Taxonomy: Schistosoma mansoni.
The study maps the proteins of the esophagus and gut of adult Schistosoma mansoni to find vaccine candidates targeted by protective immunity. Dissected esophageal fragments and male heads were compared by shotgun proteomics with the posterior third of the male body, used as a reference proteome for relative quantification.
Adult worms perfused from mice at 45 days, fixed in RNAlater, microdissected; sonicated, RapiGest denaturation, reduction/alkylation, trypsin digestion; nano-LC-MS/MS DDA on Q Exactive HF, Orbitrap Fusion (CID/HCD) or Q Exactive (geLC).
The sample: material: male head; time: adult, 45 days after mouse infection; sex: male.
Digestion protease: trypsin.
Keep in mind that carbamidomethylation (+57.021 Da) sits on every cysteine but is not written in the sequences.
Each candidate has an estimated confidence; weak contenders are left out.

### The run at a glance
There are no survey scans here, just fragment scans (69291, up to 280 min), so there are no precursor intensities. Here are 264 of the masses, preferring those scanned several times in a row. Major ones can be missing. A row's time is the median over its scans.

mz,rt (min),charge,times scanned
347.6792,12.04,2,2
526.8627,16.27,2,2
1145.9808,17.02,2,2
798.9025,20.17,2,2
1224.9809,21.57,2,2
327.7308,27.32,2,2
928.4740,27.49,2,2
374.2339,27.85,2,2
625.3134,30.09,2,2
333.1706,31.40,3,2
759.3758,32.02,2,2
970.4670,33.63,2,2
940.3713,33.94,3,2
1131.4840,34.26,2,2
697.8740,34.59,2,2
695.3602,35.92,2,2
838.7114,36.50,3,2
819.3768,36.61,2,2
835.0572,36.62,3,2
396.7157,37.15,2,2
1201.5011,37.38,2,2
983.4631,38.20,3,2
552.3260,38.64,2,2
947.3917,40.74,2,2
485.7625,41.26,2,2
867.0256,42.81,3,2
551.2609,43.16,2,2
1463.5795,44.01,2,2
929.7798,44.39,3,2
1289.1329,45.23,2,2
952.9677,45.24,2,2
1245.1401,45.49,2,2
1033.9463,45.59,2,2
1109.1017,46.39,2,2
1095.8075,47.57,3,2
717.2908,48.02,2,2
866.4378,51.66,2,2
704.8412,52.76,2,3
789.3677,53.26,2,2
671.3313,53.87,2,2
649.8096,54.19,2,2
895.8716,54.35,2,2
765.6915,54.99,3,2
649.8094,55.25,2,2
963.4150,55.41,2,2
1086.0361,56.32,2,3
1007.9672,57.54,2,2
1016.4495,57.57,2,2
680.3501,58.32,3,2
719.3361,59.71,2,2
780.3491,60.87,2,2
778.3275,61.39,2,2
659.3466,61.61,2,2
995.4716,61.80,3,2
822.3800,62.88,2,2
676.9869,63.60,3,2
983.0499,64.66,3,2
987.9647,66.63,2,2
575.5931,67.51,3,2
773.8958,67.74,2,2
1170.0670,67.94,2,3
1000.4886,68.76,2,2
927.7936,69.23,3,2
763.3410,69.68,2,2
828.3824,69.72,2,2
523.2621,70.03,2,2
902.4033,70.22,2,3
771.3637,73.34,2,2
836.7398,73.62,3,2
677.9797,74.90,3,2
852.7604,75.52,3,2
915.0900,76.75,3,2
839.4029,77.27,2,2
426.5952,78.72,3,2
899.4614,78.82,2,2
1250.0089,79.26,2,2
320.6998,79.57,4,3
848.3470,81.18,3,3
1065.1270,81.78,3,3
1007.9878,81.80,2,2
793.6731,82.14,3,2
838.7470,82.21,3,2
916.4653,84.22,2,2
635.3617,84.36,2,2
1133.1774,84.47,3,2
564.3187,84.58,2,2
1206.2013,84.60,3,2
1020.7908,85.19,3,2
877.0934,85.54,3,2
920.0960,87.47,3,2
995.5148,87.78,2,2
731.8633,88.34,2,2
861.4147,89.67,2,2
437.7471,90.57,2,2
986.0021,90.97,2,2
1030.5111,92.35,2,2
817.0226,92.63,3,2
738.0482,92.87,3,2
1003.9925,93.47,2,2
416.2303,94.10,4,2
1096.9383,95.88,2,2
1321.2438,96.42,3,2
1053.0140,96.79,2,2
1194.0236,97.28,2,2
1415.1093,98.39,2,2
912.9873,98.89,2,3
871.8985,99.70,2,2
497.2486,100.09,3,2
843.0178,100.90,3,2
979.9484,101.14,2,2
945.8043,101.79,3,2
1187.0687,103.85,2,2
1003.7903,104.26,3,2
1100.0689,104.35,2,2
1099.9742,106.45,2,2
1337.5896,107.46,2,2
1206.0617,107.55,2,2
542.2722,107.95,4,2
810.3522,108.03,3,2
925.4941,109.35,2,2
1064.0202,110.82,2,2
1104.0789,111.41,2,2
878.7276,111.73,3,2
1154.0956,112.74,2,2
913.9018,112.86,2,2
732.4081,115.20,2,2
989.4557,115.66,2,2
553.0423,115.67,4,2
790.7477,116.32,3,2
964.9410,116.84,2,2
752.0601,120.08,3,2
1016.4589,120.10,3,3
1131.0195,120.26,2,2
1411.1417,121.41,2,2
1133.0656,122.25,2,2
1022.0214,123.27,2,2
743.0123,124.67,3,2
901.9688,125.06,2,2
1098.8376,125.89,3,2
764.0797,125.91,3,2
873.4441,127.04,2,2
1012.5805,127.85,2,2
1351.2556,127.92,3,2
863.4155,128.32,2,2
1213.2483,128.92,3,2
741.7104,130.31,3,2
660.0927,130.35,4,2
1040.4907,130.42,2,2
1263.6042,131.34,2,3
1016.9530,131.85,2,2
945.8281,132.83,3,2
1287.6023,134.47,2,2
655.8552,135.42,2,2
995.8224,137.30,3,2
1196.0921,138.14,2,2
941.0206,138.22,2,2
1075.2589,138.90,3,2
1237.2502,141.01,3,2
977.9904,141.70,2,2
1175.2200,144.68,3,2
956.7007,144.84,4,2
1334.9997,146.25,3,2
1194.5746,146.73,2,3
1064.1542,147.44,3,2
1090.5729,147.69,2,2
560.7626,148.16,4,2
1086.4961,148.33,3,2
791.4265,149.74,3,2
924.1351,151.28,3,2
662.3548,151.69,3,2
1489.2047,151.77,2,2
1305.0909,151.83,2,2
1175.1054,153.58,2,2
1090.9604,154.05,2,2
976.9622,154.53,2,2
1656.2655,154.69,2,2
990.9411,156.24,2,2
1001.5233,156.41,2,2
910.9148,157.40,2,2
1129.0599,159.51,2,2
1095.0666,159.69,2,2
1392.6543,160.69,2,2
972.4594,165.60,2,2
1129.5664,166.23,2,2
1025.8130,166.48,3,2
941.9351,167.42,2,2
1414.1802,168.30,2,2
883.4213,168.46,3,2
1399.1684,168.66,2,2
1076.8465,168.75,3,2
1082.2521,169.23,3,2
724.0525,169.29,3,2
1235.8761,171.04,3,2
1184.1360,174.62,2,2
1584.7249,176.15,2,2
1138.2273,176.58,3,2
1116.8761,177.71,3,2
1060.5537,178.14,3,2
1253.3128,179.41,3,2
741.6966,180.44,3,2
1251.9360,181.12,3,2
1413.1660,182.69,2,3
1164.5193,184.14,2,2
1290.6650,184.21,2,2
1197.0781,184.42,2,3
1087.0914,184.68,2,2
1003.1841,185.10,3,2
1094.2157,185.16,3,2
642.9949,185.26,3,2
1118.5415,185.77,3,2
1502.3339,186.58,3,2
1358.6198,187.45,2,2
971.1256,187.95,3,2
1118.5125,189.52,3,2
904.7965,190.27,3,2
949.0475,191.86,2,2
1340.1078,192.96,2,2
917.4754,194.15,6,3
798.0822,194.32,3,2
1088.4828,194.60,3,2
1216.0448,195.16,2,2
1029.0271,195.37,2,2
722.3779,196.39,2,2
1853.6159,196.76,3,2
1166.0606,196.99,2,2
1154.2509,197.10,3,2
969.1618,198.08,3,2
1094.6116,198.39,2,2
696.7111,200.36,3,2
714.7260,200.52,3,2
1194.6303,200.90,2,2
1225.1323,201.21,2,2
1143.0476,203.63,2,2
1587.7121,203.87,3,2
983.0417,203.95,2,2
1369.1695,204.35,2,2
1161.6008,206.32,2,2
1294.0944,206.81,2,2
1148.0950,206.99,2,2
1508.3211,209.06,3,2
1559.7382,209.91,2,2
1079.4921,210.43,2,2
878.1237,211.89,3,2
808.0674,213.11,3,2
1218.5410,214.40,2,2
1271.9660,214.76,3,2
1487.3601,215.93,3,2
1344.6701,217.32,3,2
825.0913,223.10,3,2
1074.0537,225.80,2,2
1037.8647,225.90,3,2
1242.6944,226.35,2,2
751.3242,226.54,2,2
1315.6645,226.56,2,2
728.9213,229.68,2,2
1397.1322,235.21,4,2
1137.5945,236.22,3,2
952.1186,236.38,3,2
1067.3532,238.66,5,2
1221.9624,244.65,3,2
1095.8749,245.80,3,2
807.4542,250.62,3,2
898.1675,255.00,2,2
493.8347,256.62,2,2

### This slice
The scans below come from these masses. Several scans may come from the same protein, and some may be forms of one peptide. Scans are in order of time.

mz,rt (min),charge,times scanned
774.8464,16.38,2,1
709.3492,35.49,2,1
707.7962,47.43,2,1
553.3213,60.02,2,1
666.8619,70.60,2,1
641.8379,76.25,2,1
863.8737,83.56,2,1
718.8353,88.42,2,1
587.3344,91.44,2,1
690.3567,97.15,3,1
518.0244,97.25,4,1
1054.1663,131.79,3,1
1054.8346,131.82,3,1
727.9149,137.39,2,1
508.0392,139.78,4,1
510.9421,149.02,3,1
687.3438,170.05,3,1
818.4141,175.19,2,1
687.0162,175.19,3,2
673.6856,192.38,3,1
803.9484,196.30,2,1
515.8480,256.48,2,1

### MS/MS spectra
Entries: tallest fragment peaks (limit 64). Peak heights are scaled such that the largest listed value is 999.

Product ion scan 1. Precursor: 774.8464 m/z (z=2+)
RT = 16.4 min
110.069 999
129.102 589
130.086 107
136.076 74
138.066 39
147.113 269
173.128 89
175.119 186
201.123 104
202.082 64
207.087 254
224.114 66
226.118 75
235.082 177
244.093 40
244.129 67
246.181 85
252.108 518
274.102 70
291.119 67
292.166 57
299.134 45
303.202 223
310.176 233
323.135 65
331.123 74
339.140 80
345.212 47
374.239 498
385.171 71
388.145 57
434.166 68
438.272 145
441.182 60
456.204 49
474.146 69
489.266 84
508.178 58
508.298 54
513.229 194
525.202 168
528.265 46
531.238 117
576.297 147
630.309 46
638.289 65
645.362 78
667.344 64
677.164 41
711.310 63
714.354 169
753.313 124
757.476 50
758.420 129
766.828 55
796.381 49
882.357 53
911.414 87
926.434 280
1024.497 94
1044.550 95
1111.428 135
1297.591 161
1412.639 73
Fragment ions:
110.069,immonium H
129.102,y1-H2O+
130.086,y1-NH3+
136.076,immonium Y
147.113,y1+
202.082,internal NS
224.114,a2+
235.082,b2-NH3+
244.093,internal EN
244.129,internal DK
252.108,b2+
274.102,internal SAD
292.166,y2-H2O+
310.176,y2+
339.140,b3+
388.145,internal NSAD
438.272,y3+
456.204,y7++
474.146,internal DEND
508.178,b5-NH3+
525.202,b5+
638.289,b6+
667.344,y5+
753.313,b7+
796.381,y6+
882.357,b8+
911.414,y7+
1024.497,y8+
1111.428,b10+
1297.591,y11+
Peptide matches: {"HNSADLDENDKYK": "99%"}
From: Pre-mRNA-splicing factor SYF2 (G4VCS4)

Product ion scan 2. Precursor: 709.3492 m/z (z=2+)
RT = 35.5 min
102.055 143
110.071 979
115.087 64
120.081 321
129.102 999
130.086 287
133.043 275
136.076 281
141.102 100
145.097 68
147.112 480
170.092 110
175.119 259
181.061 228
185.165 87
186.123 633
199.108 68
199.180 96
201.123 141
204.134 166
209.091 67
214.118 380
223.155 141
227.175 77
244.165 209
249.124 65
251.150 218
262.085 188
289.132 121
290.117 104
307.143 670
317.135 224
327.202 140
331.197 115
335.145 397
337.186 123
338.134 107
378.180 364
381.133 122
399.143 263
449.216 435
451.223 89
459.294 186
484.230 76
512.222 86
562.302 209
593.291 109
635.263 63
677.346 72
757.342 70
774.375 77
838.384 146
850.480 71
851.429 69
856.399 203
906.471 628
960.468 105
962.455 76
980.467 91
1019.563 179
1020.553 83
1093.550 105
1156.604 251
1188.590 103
Fragment ions:
110.071,immonium H
129.102,y1-H2O+
130.086,y1-NH3+
133.043,immonium C(cam)
147.112,y1+
223.155,internal HL-CO
251.150,internal HL
262.085,b2+
289.132,y2-H2O+
290.117,y2-NH3+
307.143,y2+
335.145,b3-CH4SO+
378.180,y3+
381.133,b3-H2O+
399.143,b3+
449.216,y4+
484.230,a4+
512.222,b4+
562.302,y5+
677.346,precursor-CH4SO++
838.384,b8-H2O+
856.399,b8+
906.471,y9+
1019.563,y10+
1093.550,b11-H2O+
1156.604,y11+
Peptide matches: {"NM[Oxidation]HLGTSVIAACK": "99%"}
From: Uncharacterized protein (O17462)

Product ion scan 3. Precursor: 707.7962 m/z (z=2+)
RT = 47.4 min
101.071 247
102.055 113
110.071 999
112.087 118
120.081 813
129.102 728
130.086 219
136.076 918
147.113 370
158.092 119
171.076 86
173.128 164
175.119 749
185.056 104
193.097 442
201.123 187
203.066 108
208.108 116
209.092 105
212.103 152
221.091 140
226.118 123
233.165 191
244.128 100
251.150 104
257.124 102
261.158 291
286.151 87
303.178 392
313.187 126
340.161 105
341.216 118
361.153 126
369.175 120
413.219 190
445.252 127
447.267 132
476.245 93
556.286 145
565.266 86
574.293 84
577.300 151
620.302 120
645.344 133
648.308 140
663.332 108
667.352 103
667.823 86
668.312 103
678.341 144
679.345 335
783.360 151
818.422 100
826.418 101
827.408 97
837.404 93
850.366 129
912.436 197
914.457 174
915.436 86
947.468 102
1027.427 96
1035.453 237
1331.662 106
Fragment ions:
101.071,immonium Q
112.087,immonium R-NH3
120.081,immonium F
158.092,y1-NH3+
175.119,y1+
185.056,b2-H2O+
203.066,b2+
286.151,y2-NH3+
303.178,y2+
565.266,y4+
648.308,y5-CH4SO+
850.366,y7-CH4SO+
1035.453,y9-CH4SO+
Peptide matches: {"SDLGQSDM[Oxidation]FDQR": "90%"}
From: Eukaryotic peptide chain release factor subunit 1 (G4LVG1)

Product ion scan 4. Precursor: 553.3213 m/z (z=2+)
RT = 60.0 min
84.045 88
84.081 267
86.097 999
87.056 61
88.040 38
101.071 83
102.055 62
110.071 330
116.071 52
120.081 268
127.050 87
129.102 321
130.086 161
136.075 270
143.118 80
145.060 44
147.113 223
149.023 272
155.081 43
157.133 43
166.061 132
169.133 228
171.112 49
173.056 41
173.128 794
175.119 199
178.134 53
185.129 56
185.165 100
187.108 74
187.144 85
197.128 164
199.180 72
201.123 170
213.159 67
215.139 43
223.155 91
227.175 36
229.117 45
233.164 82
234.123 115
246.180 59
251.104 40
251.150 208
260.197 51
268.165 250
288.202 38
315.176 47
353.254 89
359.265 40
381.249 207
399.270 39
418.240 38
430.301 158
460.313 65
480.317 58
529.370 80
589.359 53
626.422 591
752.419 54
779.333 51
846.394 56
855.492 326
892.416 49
Fragment ions:
84.045,immonium E-H2O
86.097,immonium L/I
102.055,immonium E
110.071,immonium H
175.119,y1+
223.155,a2+
251.150,b2+
288.202,y2+
855.492,y7+
Peptide matches: {"LHPVEELIR": "90%"}
From: TBC1 domain family (G4VRQ0)

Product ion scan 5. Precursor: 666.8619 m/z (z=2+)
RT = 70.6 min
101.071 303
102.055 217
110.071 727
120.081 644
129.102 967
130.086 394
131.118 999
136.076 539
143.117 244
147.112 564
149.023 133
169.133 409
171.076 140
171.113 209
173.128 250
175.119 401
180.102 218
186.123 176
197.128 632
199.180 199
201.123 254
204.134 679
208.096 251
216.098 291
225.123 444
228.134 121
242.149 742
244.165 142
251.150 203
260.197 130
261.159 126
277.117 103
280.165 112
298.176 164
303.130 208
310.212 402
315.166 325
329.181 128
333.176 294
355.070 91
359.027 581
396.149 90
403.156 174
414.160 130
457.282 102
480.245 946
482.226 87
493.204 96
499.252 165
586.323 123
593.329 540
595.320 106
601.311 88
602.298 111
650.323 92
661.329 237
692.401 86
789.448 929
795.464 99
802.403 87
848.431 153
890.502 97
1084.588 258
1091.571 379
Fragment ions:
101.071,immonium Q
102.055,immonium E
120.081,immonium F
129.102,y1-H2O+
130.086,y1-NH3+
147.112,y1+
186.123,y2-H2O+
204.134,y2+
225.123,b2-NH3+
242.149,b2+
280.165,internal TPV-H2O
298.176,internal TPV
303.130,internal SNT
310.212,internal PVI
315.166,y3-H2O+
329.181,b3+
333.176,y3+
457.282,internal PVIF
480.245,y4+
586.323,internal PVIFE
593.329,y5+
601.311,y11-H2O++
692.401,y6+
789.448,y7+
890.502,y8+
1091.571,y10+
Peptide matches: {"IQSNTPVIFEGK": "99%"}
From: Putative fun14 domain containing (A0A5K4EG51)

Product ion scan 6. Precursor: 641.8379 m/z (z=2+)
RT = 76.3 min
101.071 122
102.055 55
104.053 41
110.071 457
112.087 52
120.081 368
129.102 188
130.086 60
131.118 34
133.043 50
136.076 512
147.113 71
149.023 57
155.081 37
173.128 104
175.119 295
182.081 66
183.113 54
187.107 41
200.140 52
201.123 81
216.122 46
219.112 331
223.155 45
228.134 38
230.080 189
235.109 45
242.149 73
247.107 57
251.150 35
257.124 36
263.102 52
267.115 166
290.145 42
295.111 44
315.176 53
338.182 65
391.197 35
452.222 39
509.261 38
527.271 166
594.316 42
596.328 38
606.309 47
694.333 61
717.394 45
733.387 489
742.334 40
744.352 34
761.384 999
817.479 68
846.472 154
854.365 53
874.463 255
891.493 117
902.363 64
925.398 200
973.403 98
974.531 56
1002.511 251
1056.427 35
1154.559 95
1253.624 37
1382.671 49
Fragment ions:
101.071,immonium Q
110.071,immonium H
112.087,immonium R-NH3
136.076,immonium Y
182.081,y1+
391.197,y3-H2O+
509.261,b4-H2O+
527.271,b4+
606.309,b5-H2O+
733.387,a6+
744.352,b6-NH3+
761.384,b6+
846.472,a7+
874.463,b7+
974.531,a8+
1002.511,b8+
Peptide matches: {"RPWSPHLQVY": "98%"}
From: Uncharacterized protein (O17462)

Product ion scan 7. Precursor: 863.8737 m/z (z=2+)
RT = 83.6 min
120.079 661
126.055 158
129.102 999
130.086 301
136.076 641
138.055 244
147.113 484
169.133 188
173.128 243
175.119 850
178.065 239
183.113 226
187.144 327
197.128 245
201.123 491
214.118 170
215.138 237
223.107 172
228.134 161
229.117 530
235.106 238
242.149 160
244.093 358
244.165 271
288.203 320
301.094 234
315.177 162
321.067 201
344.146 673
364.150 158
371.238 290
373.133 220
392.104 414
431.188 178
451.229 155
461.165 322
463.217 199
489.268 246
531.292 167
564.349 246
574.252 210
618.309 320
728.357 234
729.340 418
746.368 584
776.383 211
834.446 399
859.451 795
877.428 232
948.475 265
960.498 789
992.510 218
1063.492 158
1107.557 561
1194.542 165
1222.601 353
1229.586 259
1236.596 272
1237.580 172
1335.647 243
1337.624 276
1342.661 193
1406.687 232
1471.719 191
Fragment ions:
136.076,immonium Y
175.119,y1+
288.203,y2+
321.067,b2+
344.146,internal VED
392.104,b3+
463.217,internal ADLY
564.349,y4+
992.510,y8+
1236.596,y10+
1335.647,y11+
1406.687,y12+
Peptide matches: {"CCAVEDNQADLYLR": "90%"}
From: Tetraspanin, putative (A0A3Q0KTM5)

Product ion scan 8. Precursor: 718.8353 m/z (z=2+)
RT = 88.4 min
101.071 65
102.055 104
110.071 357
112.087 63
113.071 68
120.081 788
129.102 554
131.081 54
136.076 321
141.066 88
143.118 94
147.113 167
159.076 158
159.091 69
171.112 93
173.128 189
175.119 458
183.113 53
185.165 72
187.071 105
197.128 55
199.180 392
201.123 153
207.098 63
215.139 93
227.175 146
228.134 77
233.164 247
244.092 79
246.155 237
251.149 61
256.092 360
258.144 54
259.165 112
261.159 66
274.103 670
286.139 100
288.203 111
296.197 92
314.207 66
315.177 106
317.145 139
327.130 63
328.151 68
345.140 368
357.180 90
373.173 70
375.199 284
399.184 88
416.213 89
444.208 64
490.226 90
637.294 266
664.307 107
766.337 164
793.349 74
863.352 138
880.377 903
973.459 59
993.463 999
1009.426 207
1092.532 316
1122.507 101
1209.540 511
Fragment ions:
102.055,immonium E
112.087,immonium R-NH3
120.081,immonium F
131.081,a2+
141.066,b2-H2O+
143.118,internal AV-CO
159.076,b2+
171.112,internal AV
175.119,y1+
187.071,internal DA
228.134,internal LN
244.092,internal NE
246.155,y2+
256.092,b3-H2O+
274.103,b3+
286.139,internal DAV
317.145,a4+
327.130,b4-H2O+
345.140,b4+
373.173,internal SDAV
375.199,y3+
416.213,a5+
444.208,b5+
490.226,y4+
637.294,y5+
766.337,y6+
863.352,y7-NH3+
880.377,y7+
993.463,y8+
1092.532,y9+
Peptide matches: {"ASDAVLNEFDEAR": "99%"}
From: Pre-mRNA-splicing factor SYF2 (G4VCS4)

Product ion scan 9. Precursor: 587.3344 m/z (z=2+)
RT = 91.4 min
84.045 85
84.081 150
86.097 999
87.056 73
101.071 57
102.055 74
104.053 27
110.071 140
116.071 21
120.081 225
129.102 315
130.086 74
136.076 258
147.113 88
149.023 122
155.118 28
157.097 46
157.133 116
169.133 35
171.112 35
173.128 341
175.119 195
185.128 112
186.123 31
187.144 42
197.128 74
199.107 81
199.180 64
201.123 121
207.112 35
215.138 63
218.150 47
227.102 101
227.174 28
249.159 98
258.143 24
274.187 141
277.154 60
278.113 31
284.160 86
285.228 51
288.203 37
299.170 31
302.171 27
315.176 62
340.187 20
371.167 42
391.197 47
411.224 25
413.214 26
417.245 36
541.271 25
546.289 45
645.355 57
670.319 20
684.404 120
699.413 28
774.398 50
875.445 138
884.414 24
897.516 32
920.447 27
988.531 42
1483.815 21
Fragment ions:
84.045,immonium E-H2O
86.097,immonium L/I
102.055,immonium E
157.133,a2+
175.119,y1+
185.128,b2+
417.245,y3+
546.289,y4+
645.355,y5+
774.398,y6+
875.445,y7+
988.531,y8+
Peptide matches: {"LAITEVELER with an M+1 precursor": "90%"}
From: Tropomyosin-2 (P42638)

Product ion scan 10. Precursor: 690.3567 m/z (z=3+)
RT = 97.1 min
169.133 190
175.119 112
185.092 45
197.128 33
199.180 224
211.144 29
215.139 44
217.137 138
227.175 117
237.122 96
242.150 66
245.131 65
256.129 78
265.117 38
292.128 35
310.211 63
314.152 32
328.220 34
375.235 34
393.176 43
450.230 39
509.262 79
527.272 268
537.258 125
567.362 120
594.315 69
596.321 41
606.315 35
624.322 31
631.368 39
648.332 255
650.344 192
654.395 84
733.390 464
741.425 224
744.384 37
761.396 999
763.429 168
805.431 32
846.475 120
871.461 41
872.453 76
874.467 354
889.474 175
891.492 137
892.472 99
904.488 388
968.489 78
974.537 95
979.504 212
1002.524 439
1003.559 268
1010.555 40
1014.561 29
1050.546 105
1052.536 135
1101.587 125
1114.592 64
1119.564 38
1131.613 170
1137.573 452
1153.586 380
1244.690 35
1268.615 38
Against scan 6, this peptide measures about 786.39 Da heavier. The peaks in common include that scan's b4+, b6+, b7+ and b8+. Moved by the same mass: that scan's y1+ to 968.489 (y8+ here).
Fragment ions:
175.119,y1+
310.211,internal PLV
509.262,b4-H2O+
527.272,b4+
567.362,y5-CH4SO+
606.315,b5-H2O+
624.322,b5+
631.368,y5+
654.395,y6-CH4SO+
733.390,a6+
741.425,y7-CH4SO+
761.396,b6+
805.431,y7+
846.475,a7+
874.467,b7+
904.488,y8-CH4SO+
968.489,y8+
974.537,a8+
1002.524,b8+
1003.559,y9-CH4SO+
1050.546,y9-NH3+
1101.587,b9+
1131.613,y10-CH4SO+
Peptide matches: {"RPWSPHLQVYSSPLVM[Oxidation]R": "90%"}
From: Uncharacterized protein (O17462)
Probable co-eluting peptide: IITYQIGSELSR, charge 2, m/z 690.38; its peaks: b2+ 227.175, b3+ 328.220, y3+ 375.235, y6+ 648.332, y8+ 889.474, y9+ 1052.536, y10+ 1153.586

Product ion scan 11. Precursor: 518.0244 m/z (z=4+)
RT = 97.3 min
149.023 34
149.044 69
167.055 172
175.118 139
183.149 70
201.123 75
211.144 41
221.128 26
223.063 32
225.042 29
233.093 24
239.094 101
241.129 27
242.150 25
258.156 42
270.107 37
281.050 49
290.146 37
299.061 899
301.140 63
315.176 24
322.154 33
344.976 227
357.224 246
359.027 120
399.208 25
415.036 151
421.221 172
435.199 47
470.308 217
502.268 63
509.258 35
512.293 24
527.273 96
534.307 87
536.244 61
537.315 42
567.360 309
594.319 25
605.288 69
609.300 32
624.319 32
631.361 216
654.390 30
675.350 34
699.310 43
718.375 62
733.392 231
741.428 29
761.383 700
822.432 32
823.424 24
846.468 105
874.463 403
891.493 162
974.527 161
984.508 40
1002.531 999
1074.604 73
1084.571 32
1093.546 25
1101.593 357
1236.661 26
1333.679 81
Same neutral mass as scan 10, at another charge and at about the same time. The peaks in common include that scan's b4+, b5+, b6+, b7+, b8+, b9+, y1+ and y5+.
Fragment ions:
175.118,y1+
183.149,internal PL-CO
211.144,internal PL
242.150,internal LQ
258.156,y2-CH4SO+
322.154,y2+
357.224,y3-CH4SO+
421.221,y3+
470.308,y4-CH4SO+
509.258,b4-H2O+
527.273,b4+
534.307,y4+
567.360,y5-CH4SO+
624.319,b5+
631.361,y5+
654.390,y6-CH4SO+
733.392,a6+
741.428,y7-CH4SO+
761.383,b6+
846.468,a7+
874.463,b7+
974.527,a8+
984.508,b8-H2O+
1002.531,b8+
1084.571,b9-NH3+
1101.593,b9+
1333.679,b11-H2O+
Peptide matches: {"RPWSPHLQVYSSPLVM[Oxidation]R": "99%"}
From: Uncharacterized protein (O17462)

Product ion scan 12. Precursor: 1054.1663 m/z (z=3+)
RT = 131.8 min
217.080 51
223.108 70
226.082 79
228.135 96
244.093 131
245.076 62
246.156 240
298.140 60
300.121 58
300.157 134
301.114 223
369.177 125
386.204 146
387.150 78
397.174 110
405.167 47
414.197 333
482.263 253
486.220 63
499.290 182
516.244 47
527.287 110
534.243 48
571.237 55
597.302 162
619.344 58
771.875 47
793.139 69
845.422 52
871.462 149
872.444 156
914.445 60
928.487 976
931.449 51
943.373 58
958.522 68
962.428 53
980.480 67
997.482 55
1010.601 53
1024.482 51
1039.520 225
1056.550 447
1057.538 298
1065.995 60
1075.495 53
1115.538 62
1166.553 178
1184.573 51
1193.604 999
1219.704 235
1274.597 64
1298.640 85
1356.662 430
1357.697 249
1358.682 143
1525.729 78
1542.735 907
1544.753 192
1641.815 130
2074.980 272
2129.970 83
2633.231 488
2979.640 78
Fragment ions:
217.080,internal TD
226.082,internal EN-H2O
228.135,internal NI
244.093,internal EN
246.156,y2+
300.157,b3+
301.114,internal GEN
386.204,a4+
387.150,internal VGDD
397.174,b4-NH3+
414.197,b4+
499.290,a5+
527.287,b5+
597.302,y11++
771.875,y13++
871.462,y8+
928.487,y9+
931.449,b9+
1039.520,y10-NH3+
1056.550,y10+
1065.995,y19++
1115.538,y20++
1193.604,y11+
1356.662,y12+
1525.729,y13-NH3+
1542.735,y13+
1641.815,y14+
Peptide matches: {"LGENISTDTVGDDTTVWYHQGPNTLAEAR": "90%"}
From: WD_REPEATS_REGION domain-containing protein (A0A5K4F0N4)

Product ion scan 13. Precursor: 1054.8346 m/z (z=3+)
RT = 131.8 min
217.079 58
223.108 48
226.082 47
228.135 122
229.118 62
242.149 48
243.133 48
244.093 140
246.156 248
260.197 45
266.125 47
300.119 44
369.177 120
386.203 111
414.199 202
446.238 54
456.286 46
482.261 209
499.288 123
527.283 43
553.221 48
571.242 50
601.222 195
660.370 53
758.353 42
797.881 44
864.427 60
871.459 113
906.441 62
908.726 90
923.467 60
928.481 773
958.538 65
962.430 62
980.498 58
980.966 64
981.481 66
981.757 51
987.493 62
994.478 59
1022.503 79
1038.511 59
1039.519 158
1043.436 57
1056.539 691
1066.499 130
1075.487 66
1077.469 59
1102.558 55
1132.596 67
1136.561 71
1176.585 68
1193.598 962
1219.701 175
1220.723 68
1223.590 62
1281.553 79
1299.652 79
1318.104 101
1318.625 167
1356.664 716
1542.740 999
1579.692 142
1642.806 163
Fragment ions:
226.082,internal EN-H2O
228.135,internal NI
244.093,internal EN
246.156,y2+
266.125,internal HQ
386.203,a4+
414.199,b4+
446.238,y4+
499.288,a5+
527.283,b5+
660.370,y6+
871.459,y8+
928.481,y9+
1039.519,y10-NH3+
1056.539,y10+
1176.585,y11-NH3+
1193.598,y11+
1356.664,y12+
1542.740,y13+
Peptide matches: {"LGENISTDTVGDDTTVWYHQGPNTLAEAR with an M+2 precursor": "90%"}
From: WD_REPEATS_REGION domain-containing protein (A0A5K4F0N4)

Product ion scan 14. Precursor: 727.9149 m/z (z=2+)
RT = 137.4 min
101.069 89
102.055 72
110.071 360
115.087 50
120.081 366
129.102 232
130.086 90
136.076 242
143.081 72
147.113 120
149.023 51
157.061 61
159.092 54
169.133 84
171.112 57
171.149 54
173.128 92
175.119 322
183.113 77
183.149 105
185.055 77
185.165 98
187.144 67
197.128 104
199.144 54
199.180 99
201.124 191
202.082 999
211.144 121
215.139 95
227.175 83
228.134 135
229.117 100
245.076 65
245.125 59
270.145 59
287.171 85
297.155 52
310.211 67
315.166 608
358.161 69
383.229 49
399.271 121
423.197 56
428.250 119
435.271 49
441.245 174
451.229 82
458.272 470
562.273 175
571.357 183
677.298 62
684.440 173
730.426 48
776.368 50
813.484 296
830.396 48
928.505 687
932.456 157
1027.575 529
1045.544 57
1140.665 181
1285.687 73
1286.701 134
Fragment ions:
102.055,immonium E
169.133,internal PV-CO
175.119,y1+
183.149,internal IP-CO
185.055,b2-NH3+
197.128,internal PV
199.180,internal IL-CO
202.082,b2+
211.144,internal IP
227.175,internal IL
228.134,internal NI
245.076,internal DE
245.125,y2-NH3+
287.171,a3+
297.155,b3-H2O+
310.211,internal IPV
315.166,b3+
358.161,internal DEI
428.250,b4+
441.245,y4-NH3+
458.272,y4+
571.357,y5+
684.440,y6+
813.484,y7+
928.505,y8+
1027.575,y9+
1140.665,y10+
Peptide matches: {"SNILVDEIIPVSR": "99%"}
From: Golgi resident protein GCP60 (G4M014)

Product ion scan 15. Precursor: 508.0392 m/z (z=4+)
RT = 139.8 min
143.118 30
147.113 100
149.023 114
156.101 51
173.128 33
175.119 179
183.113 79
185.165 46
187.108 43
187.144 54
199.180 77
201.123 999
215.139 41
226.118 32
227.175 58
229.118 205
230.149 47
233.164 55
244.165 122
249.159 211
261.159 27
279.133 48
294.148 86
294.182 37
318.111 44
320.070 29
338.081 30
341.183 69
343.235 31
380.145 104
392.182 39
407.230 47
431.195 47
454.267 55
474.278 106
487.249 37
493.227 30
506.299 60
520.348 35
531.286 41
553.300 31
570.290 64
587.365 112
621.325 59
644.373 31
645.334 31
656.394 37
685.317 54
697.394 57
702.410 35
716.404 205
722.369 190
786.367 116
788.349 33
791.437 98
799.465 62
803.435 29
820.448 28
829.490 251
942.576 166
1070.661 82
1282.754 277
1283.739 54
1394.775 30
Fragment ions:
175.119,y1+
249.159,a2+
294.182,y5++
341.183,internal PDK
392.182,internal YID
454.267,internal PDKL
474.278,y4+
487.249,b4-H2O+
587.365,y5+
697.394,y12-H2O++
716.404,y6+
820.448,y14++
829.490,y7+
942.576,y8+
1070.661,y9+
1282.754,y11+
1394.775,y12-NH3+
Peptide matches: {"IYIDLEPDKLIELGNKR": "98%"}
From: TBC1 domain family (G4VRQ0)

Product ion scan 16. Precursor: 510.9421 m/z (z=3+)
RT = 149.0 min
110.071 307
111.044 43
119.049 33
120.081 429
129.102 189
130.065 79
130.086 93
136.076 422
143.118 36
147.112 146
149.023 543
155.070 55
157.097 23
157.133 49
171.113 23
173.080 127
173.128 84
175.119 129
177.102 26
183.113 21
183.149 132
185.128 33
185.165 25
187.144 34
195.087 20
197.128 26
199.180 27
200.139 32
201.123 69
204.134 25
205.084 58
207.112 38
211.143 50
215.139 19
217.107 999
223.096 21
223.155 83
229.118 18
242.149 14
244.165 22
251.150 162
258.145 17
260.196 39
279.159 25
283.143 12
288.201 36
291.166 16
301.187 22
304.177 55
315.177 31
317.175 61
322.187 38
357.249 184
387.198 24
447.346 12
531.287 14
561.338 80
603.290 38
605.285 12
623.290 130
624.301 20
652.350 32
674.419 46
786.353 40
Fragment ions:
110.071,immonium H
120.081,immonium F
129.102,y1-H2O+
130.086,y1-NH3+
136.076,immonium Y
147.112,y1+
223.155,a2+
242.149,internal AIG
251.150,b2+
260.196,y2+
304.177,b3-H2O+
322.187,b3+
357.249,y3+
561.338,y5+
605.285,b5-H2O+
623.290,b5+
674.419,y6+
786.353,b6+
Peptide matches: {"HLAWDYAIGFPIK": "99%"}
From: Uncharacterized protein (O17462)

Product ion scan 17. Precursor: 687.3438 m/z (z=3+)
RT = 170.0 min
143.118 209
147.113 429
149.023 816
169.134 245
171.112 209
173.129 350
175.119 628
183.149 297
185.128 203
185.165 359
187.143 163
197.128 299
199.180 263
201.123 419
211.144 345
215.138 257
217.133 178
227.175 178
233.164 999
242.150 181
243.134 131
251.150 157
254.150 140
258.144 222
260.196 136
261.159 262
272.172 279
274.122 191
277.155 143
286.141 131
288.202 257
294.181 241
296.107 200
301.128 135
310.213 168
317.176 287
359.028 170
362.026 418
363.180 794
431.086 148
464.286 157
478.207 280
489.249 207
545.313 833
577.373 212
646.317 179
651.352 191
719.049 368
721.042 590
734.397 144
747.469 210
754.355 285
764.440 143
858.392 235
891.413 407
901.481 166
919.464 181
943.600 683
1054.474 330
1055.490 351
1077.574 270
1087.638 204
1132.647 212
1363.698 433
Fragment ions:
175.119,y1+
233.164,a2+
261.159,b2+
286.141,internal LN[Deamidated]G
310.213,internal PLV
363.180,y3+
478.207,y4+
754.355,y6+
891.413,y7+
1054.474,y8+
Peptide matches: {"FILCYPLVYHYLN[Deamidated]GMR": "99%"}
From: Uncharacterized protein (O17462)

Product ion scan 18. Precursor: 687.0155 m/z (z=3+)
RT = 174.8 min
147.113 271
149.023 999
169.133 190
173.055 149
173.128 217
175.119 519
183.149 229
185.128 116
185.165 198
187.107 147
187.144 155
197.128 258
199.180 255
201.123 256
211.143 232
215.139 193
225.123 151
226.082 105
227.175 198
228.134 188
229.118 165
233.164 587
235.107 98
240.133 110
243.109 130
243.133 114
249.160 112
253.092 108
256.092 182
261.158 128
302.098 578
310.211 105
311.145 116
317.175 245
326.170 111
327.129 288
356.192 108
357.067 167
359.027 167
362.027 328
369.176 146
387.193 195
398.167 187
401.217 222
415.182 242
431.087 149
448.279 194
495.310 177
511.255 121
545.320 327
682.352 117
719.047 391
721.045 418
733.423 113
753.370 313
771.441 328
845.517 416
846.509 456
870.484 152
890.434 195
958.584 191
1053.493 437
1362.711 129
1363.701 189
Relative to scan 17, this peptide measures about 0.98 Da lighter. Shared peaks include that scan's b2+ and y1+. Shifted by that mass: scan 17's y6+ to 753.370, y7+ to 890.434, y8+ to 1053.493.
Fragment ions:
175.119,y1+
233.164,a2+
261.158,b2+
753.370,y6+
890.434,y7+
1053.493,y8+
1362.711,y11+
Peptide matches: {"FILCYPLVYHYLNGMR": "85%"}
From: Uncharacterized protein (O17462)

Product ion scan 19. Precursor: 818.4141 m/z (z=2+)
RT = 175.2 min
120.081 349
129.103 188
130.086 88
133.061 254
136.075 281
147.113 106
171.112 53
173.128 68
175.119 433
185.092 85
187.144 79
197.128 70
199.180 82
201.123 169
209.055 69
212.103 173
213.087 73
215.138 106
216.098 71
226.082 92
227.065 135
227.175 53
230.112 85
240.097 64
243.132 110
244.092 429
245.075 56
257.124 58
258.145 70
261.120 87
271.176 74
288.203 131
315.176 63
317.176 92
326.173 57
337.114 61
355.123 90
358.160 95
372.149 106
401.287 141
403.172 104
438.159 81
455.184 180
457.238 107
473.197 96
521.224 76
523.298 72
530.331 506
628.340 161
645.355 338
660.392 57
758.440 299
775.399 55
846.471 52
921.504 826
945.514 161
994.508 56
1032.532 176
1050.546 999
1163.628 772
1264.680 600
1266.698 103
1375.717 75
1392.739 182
Fragment ions:
136.075,immonium Y
175.119,y1+
187.144,internal TL-CO
197.128,internal TL-H2O
199.180,internal IL-CO
212.103,internal QT-H2O
215.138,internal TL
216.098,a2+
226.082,b2-H2O+
227.065,b2-NH3+
227.175,internal IL
230.112,internal QT
243.132,internal LE
244.092,b2+
245.075,internal DE
257.124,internal QQ
271.176,y2-NH3+
288.203,y2+
355.123,b3-NH3+
358.160,internal IDE
372.149,b3+
401.287,y3+
455.184,b4-H2O+
473.197,b4+
521.224,internal EYID
530.331,y4+
645.355,y5+
758.440,y6+
921.504,y7+
1032.532,y8-H2O+
1050.546,y8+
1163.628,y9+
1264.680,y10+
1375.717,y11-NH3+
1392.739,y11+
Peptide matches: {"DQQTLEYIDEILR": "99%"}
From: Pre-mRNA-splicing factor SYF2 (G4VCS4)

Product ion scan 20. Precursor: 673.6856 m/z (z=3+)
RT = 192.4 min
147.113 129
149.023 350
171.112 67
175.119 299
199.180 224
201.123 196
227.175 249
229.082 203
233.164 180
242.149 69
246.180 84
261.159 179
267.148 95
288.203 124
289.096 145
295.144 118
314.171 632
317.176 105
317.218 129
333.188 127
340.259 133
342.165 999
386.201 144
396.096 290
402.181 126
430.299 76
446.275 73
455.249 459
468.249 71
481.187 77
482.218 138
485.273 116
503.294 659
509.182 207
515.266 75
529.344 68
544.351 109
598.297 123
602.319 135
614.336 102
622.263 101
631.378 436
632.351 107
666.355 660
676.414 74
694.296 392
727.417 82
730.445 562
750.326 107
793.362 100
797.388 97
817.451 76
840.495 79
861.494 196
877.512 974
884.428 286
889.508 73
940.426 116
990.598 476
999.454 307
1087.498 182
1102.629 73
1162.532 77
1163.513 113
Fragment ions: no ion series assigned
Peptide matches: no confident match

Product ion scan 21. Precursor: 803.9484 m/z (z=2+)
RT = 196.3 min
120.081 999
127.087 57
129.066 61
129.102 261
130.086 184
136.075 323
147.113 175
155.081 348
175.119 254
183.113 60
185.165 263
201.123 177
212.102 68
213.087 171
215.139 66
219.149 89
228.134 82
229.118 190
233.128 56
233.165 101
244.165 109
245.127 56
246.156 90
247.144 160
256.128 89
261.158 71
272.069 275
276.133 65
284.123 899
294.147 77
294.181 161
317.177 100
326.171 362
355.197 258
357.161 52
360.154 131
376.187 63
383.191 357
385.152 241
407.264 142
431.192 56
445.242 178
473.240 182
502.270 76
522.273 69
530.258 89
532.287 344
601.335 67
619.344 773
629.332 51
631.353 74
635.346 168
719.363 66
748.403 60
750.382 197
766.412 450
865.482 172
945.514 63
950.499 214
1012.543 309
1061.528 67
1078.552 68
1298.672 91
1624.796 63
Fragment ions:
120.081,immonium F
129.102,y1-H2O+
130.086,y1-NH3+
147.113,y1+
185.165,a2+
284.123,internal PGE
294.181,y2+
326.171,internal PDL
360.154,internal FPD
376.187,internal EVF
383.191,internal VPGE
407.264,y3+
473.240,internal FPDL
530.258,internal PGEVF
601.335,y5-H2O+
619.344,y5+
629.332,internal PGEVFV
748.403,y6-H2O+
766.412,y6+
865.482,y7+
1012.543,y8+
Peptide matches: {"LVPGEVFVFPDLFK": "99%"}
From: Large ribosomal subunit protein uL23m (A0A5K4FEH6)

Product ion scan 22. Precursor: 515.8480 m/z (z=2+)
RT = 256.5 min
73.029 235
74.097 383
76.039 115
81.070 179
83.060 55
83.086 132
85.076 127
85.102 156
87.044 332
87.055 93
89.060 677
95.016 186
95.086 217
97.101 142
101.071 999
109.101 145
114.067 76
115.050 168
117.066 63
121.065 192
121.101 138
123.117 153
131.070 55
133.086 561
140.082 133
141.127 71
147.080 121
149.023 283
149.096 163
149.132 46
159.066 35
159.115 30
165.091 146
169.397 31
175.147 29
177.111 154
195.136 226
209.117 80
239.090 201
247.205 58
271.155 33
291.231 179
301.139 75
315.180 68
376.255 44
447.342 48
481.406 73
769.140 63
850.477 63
Fragment ions: no ion series assigned
Peptide matches: no confident match

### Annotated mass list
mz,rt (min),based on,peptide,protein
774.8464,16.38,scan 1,HNSADLDENDKYK,Pre-mRNA-splicing factor SYF2 (G4VCS4)
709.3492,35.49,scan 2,NM[Oxidation]HLGTSVIAACK,Uncharacterized protein (O17462)
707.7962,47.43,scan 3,SDLGQSDM[Oxidation]FDQR,Eukaryotic peptide chain release factor subunit 1 (G4LVG1)
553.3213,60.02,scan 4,LHPVEELIR,TBC1 domain family (G4VRQ0)
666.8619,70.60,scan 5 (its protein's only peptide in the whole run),IQSNTPVIFEGK,Putative fun14 domain containing (A0A5K4EG51) (rests on one peptide)
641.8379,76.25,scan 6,RPWSPHLQVY,Uncharacterized protein (O17462)
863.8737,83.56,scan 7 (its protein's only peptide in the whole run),CCAVEDNQADLYLR,"Tetraspanin, putative (A0A3Q0KTM5) (rests on one peptide)"
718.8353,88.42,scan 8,ASDAVLNEFDEAR,Pre-mRNA-splicing factor SYF2 (G4VCS4)
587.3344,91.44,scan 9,LAITEVELER with an M+1 precursor,Tropomyosin-2 (P42638)
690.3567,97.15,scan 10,RPWSPHLQVYSSPLVM[Oxidation]R,Uncharacterized protein (O17462)
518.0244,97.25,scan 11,RPWSPHLQVYSSPLVM[Oxidation]R,Uncharacterized protein (O17462)
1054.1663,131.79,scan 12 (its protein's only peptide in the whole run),LGENISTDTVGDDTTVWYHQGPNTLAEAR,WD_REPEATS_REGION domain-containing protein (A0A5K4F0N4) (rests on one peptide)
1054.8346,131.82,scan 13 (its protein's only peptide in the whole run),LGENISTDTVGDDTTVWYHQGPNTLAEAR with an M+2 precursor,WD_REPEATS_REGION domain-containing protein (A0A5K4F0N4) (rests on one peptide)
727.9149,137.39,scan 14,SNILVDEIIPVSR,Golgi resident protein GCP60 (G4M014)
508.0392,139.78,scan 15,IYIDLEPDKLIELGNKR,TBC1 domain family (G4VRQ0)
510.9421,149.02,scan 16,HLAWDYAIGFPIK,Uncharacterized protein (O17462)
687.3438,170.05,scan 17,FILCYPLVYHYLN[Deamidated]GMR,Uncharacterized protein (O17462)
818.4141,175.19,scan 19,DQQTLEYIDEILR,Pre-mRNA-splicing factor SYF2 (G4VCS4)
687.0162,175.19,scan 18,FILCYPLVYHYLNGMR,Uncharacterized protein (O17462)
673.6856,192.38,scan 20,unassigned,-
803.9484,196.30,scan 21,LVPGEVFVFPDLFK,Large ribosomal subunit protein uL23m (A0A5K4FEH6)
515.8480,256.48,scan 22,unassigned,-

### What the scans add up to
- Scans 1, 8 and 19: 3 peptides of Pre-mRNA-splicing factor SYF2 (G4VCS4). These scans cover residues 65-77, 84-96 and 211-223 of its 296 residues.
- Scans 2, 6, 10, 11, 16, 17 and 18: 5 peptides of Uncharacterized protein (O17462). These scans cover residues 77-93 and 132-173 of its 198 residues.
- Scans 4 and 15: 2 peptides of TBC1 domain family (G4VRQ0). These scans cover residues 258-266 and 271-287 of its 347 residues.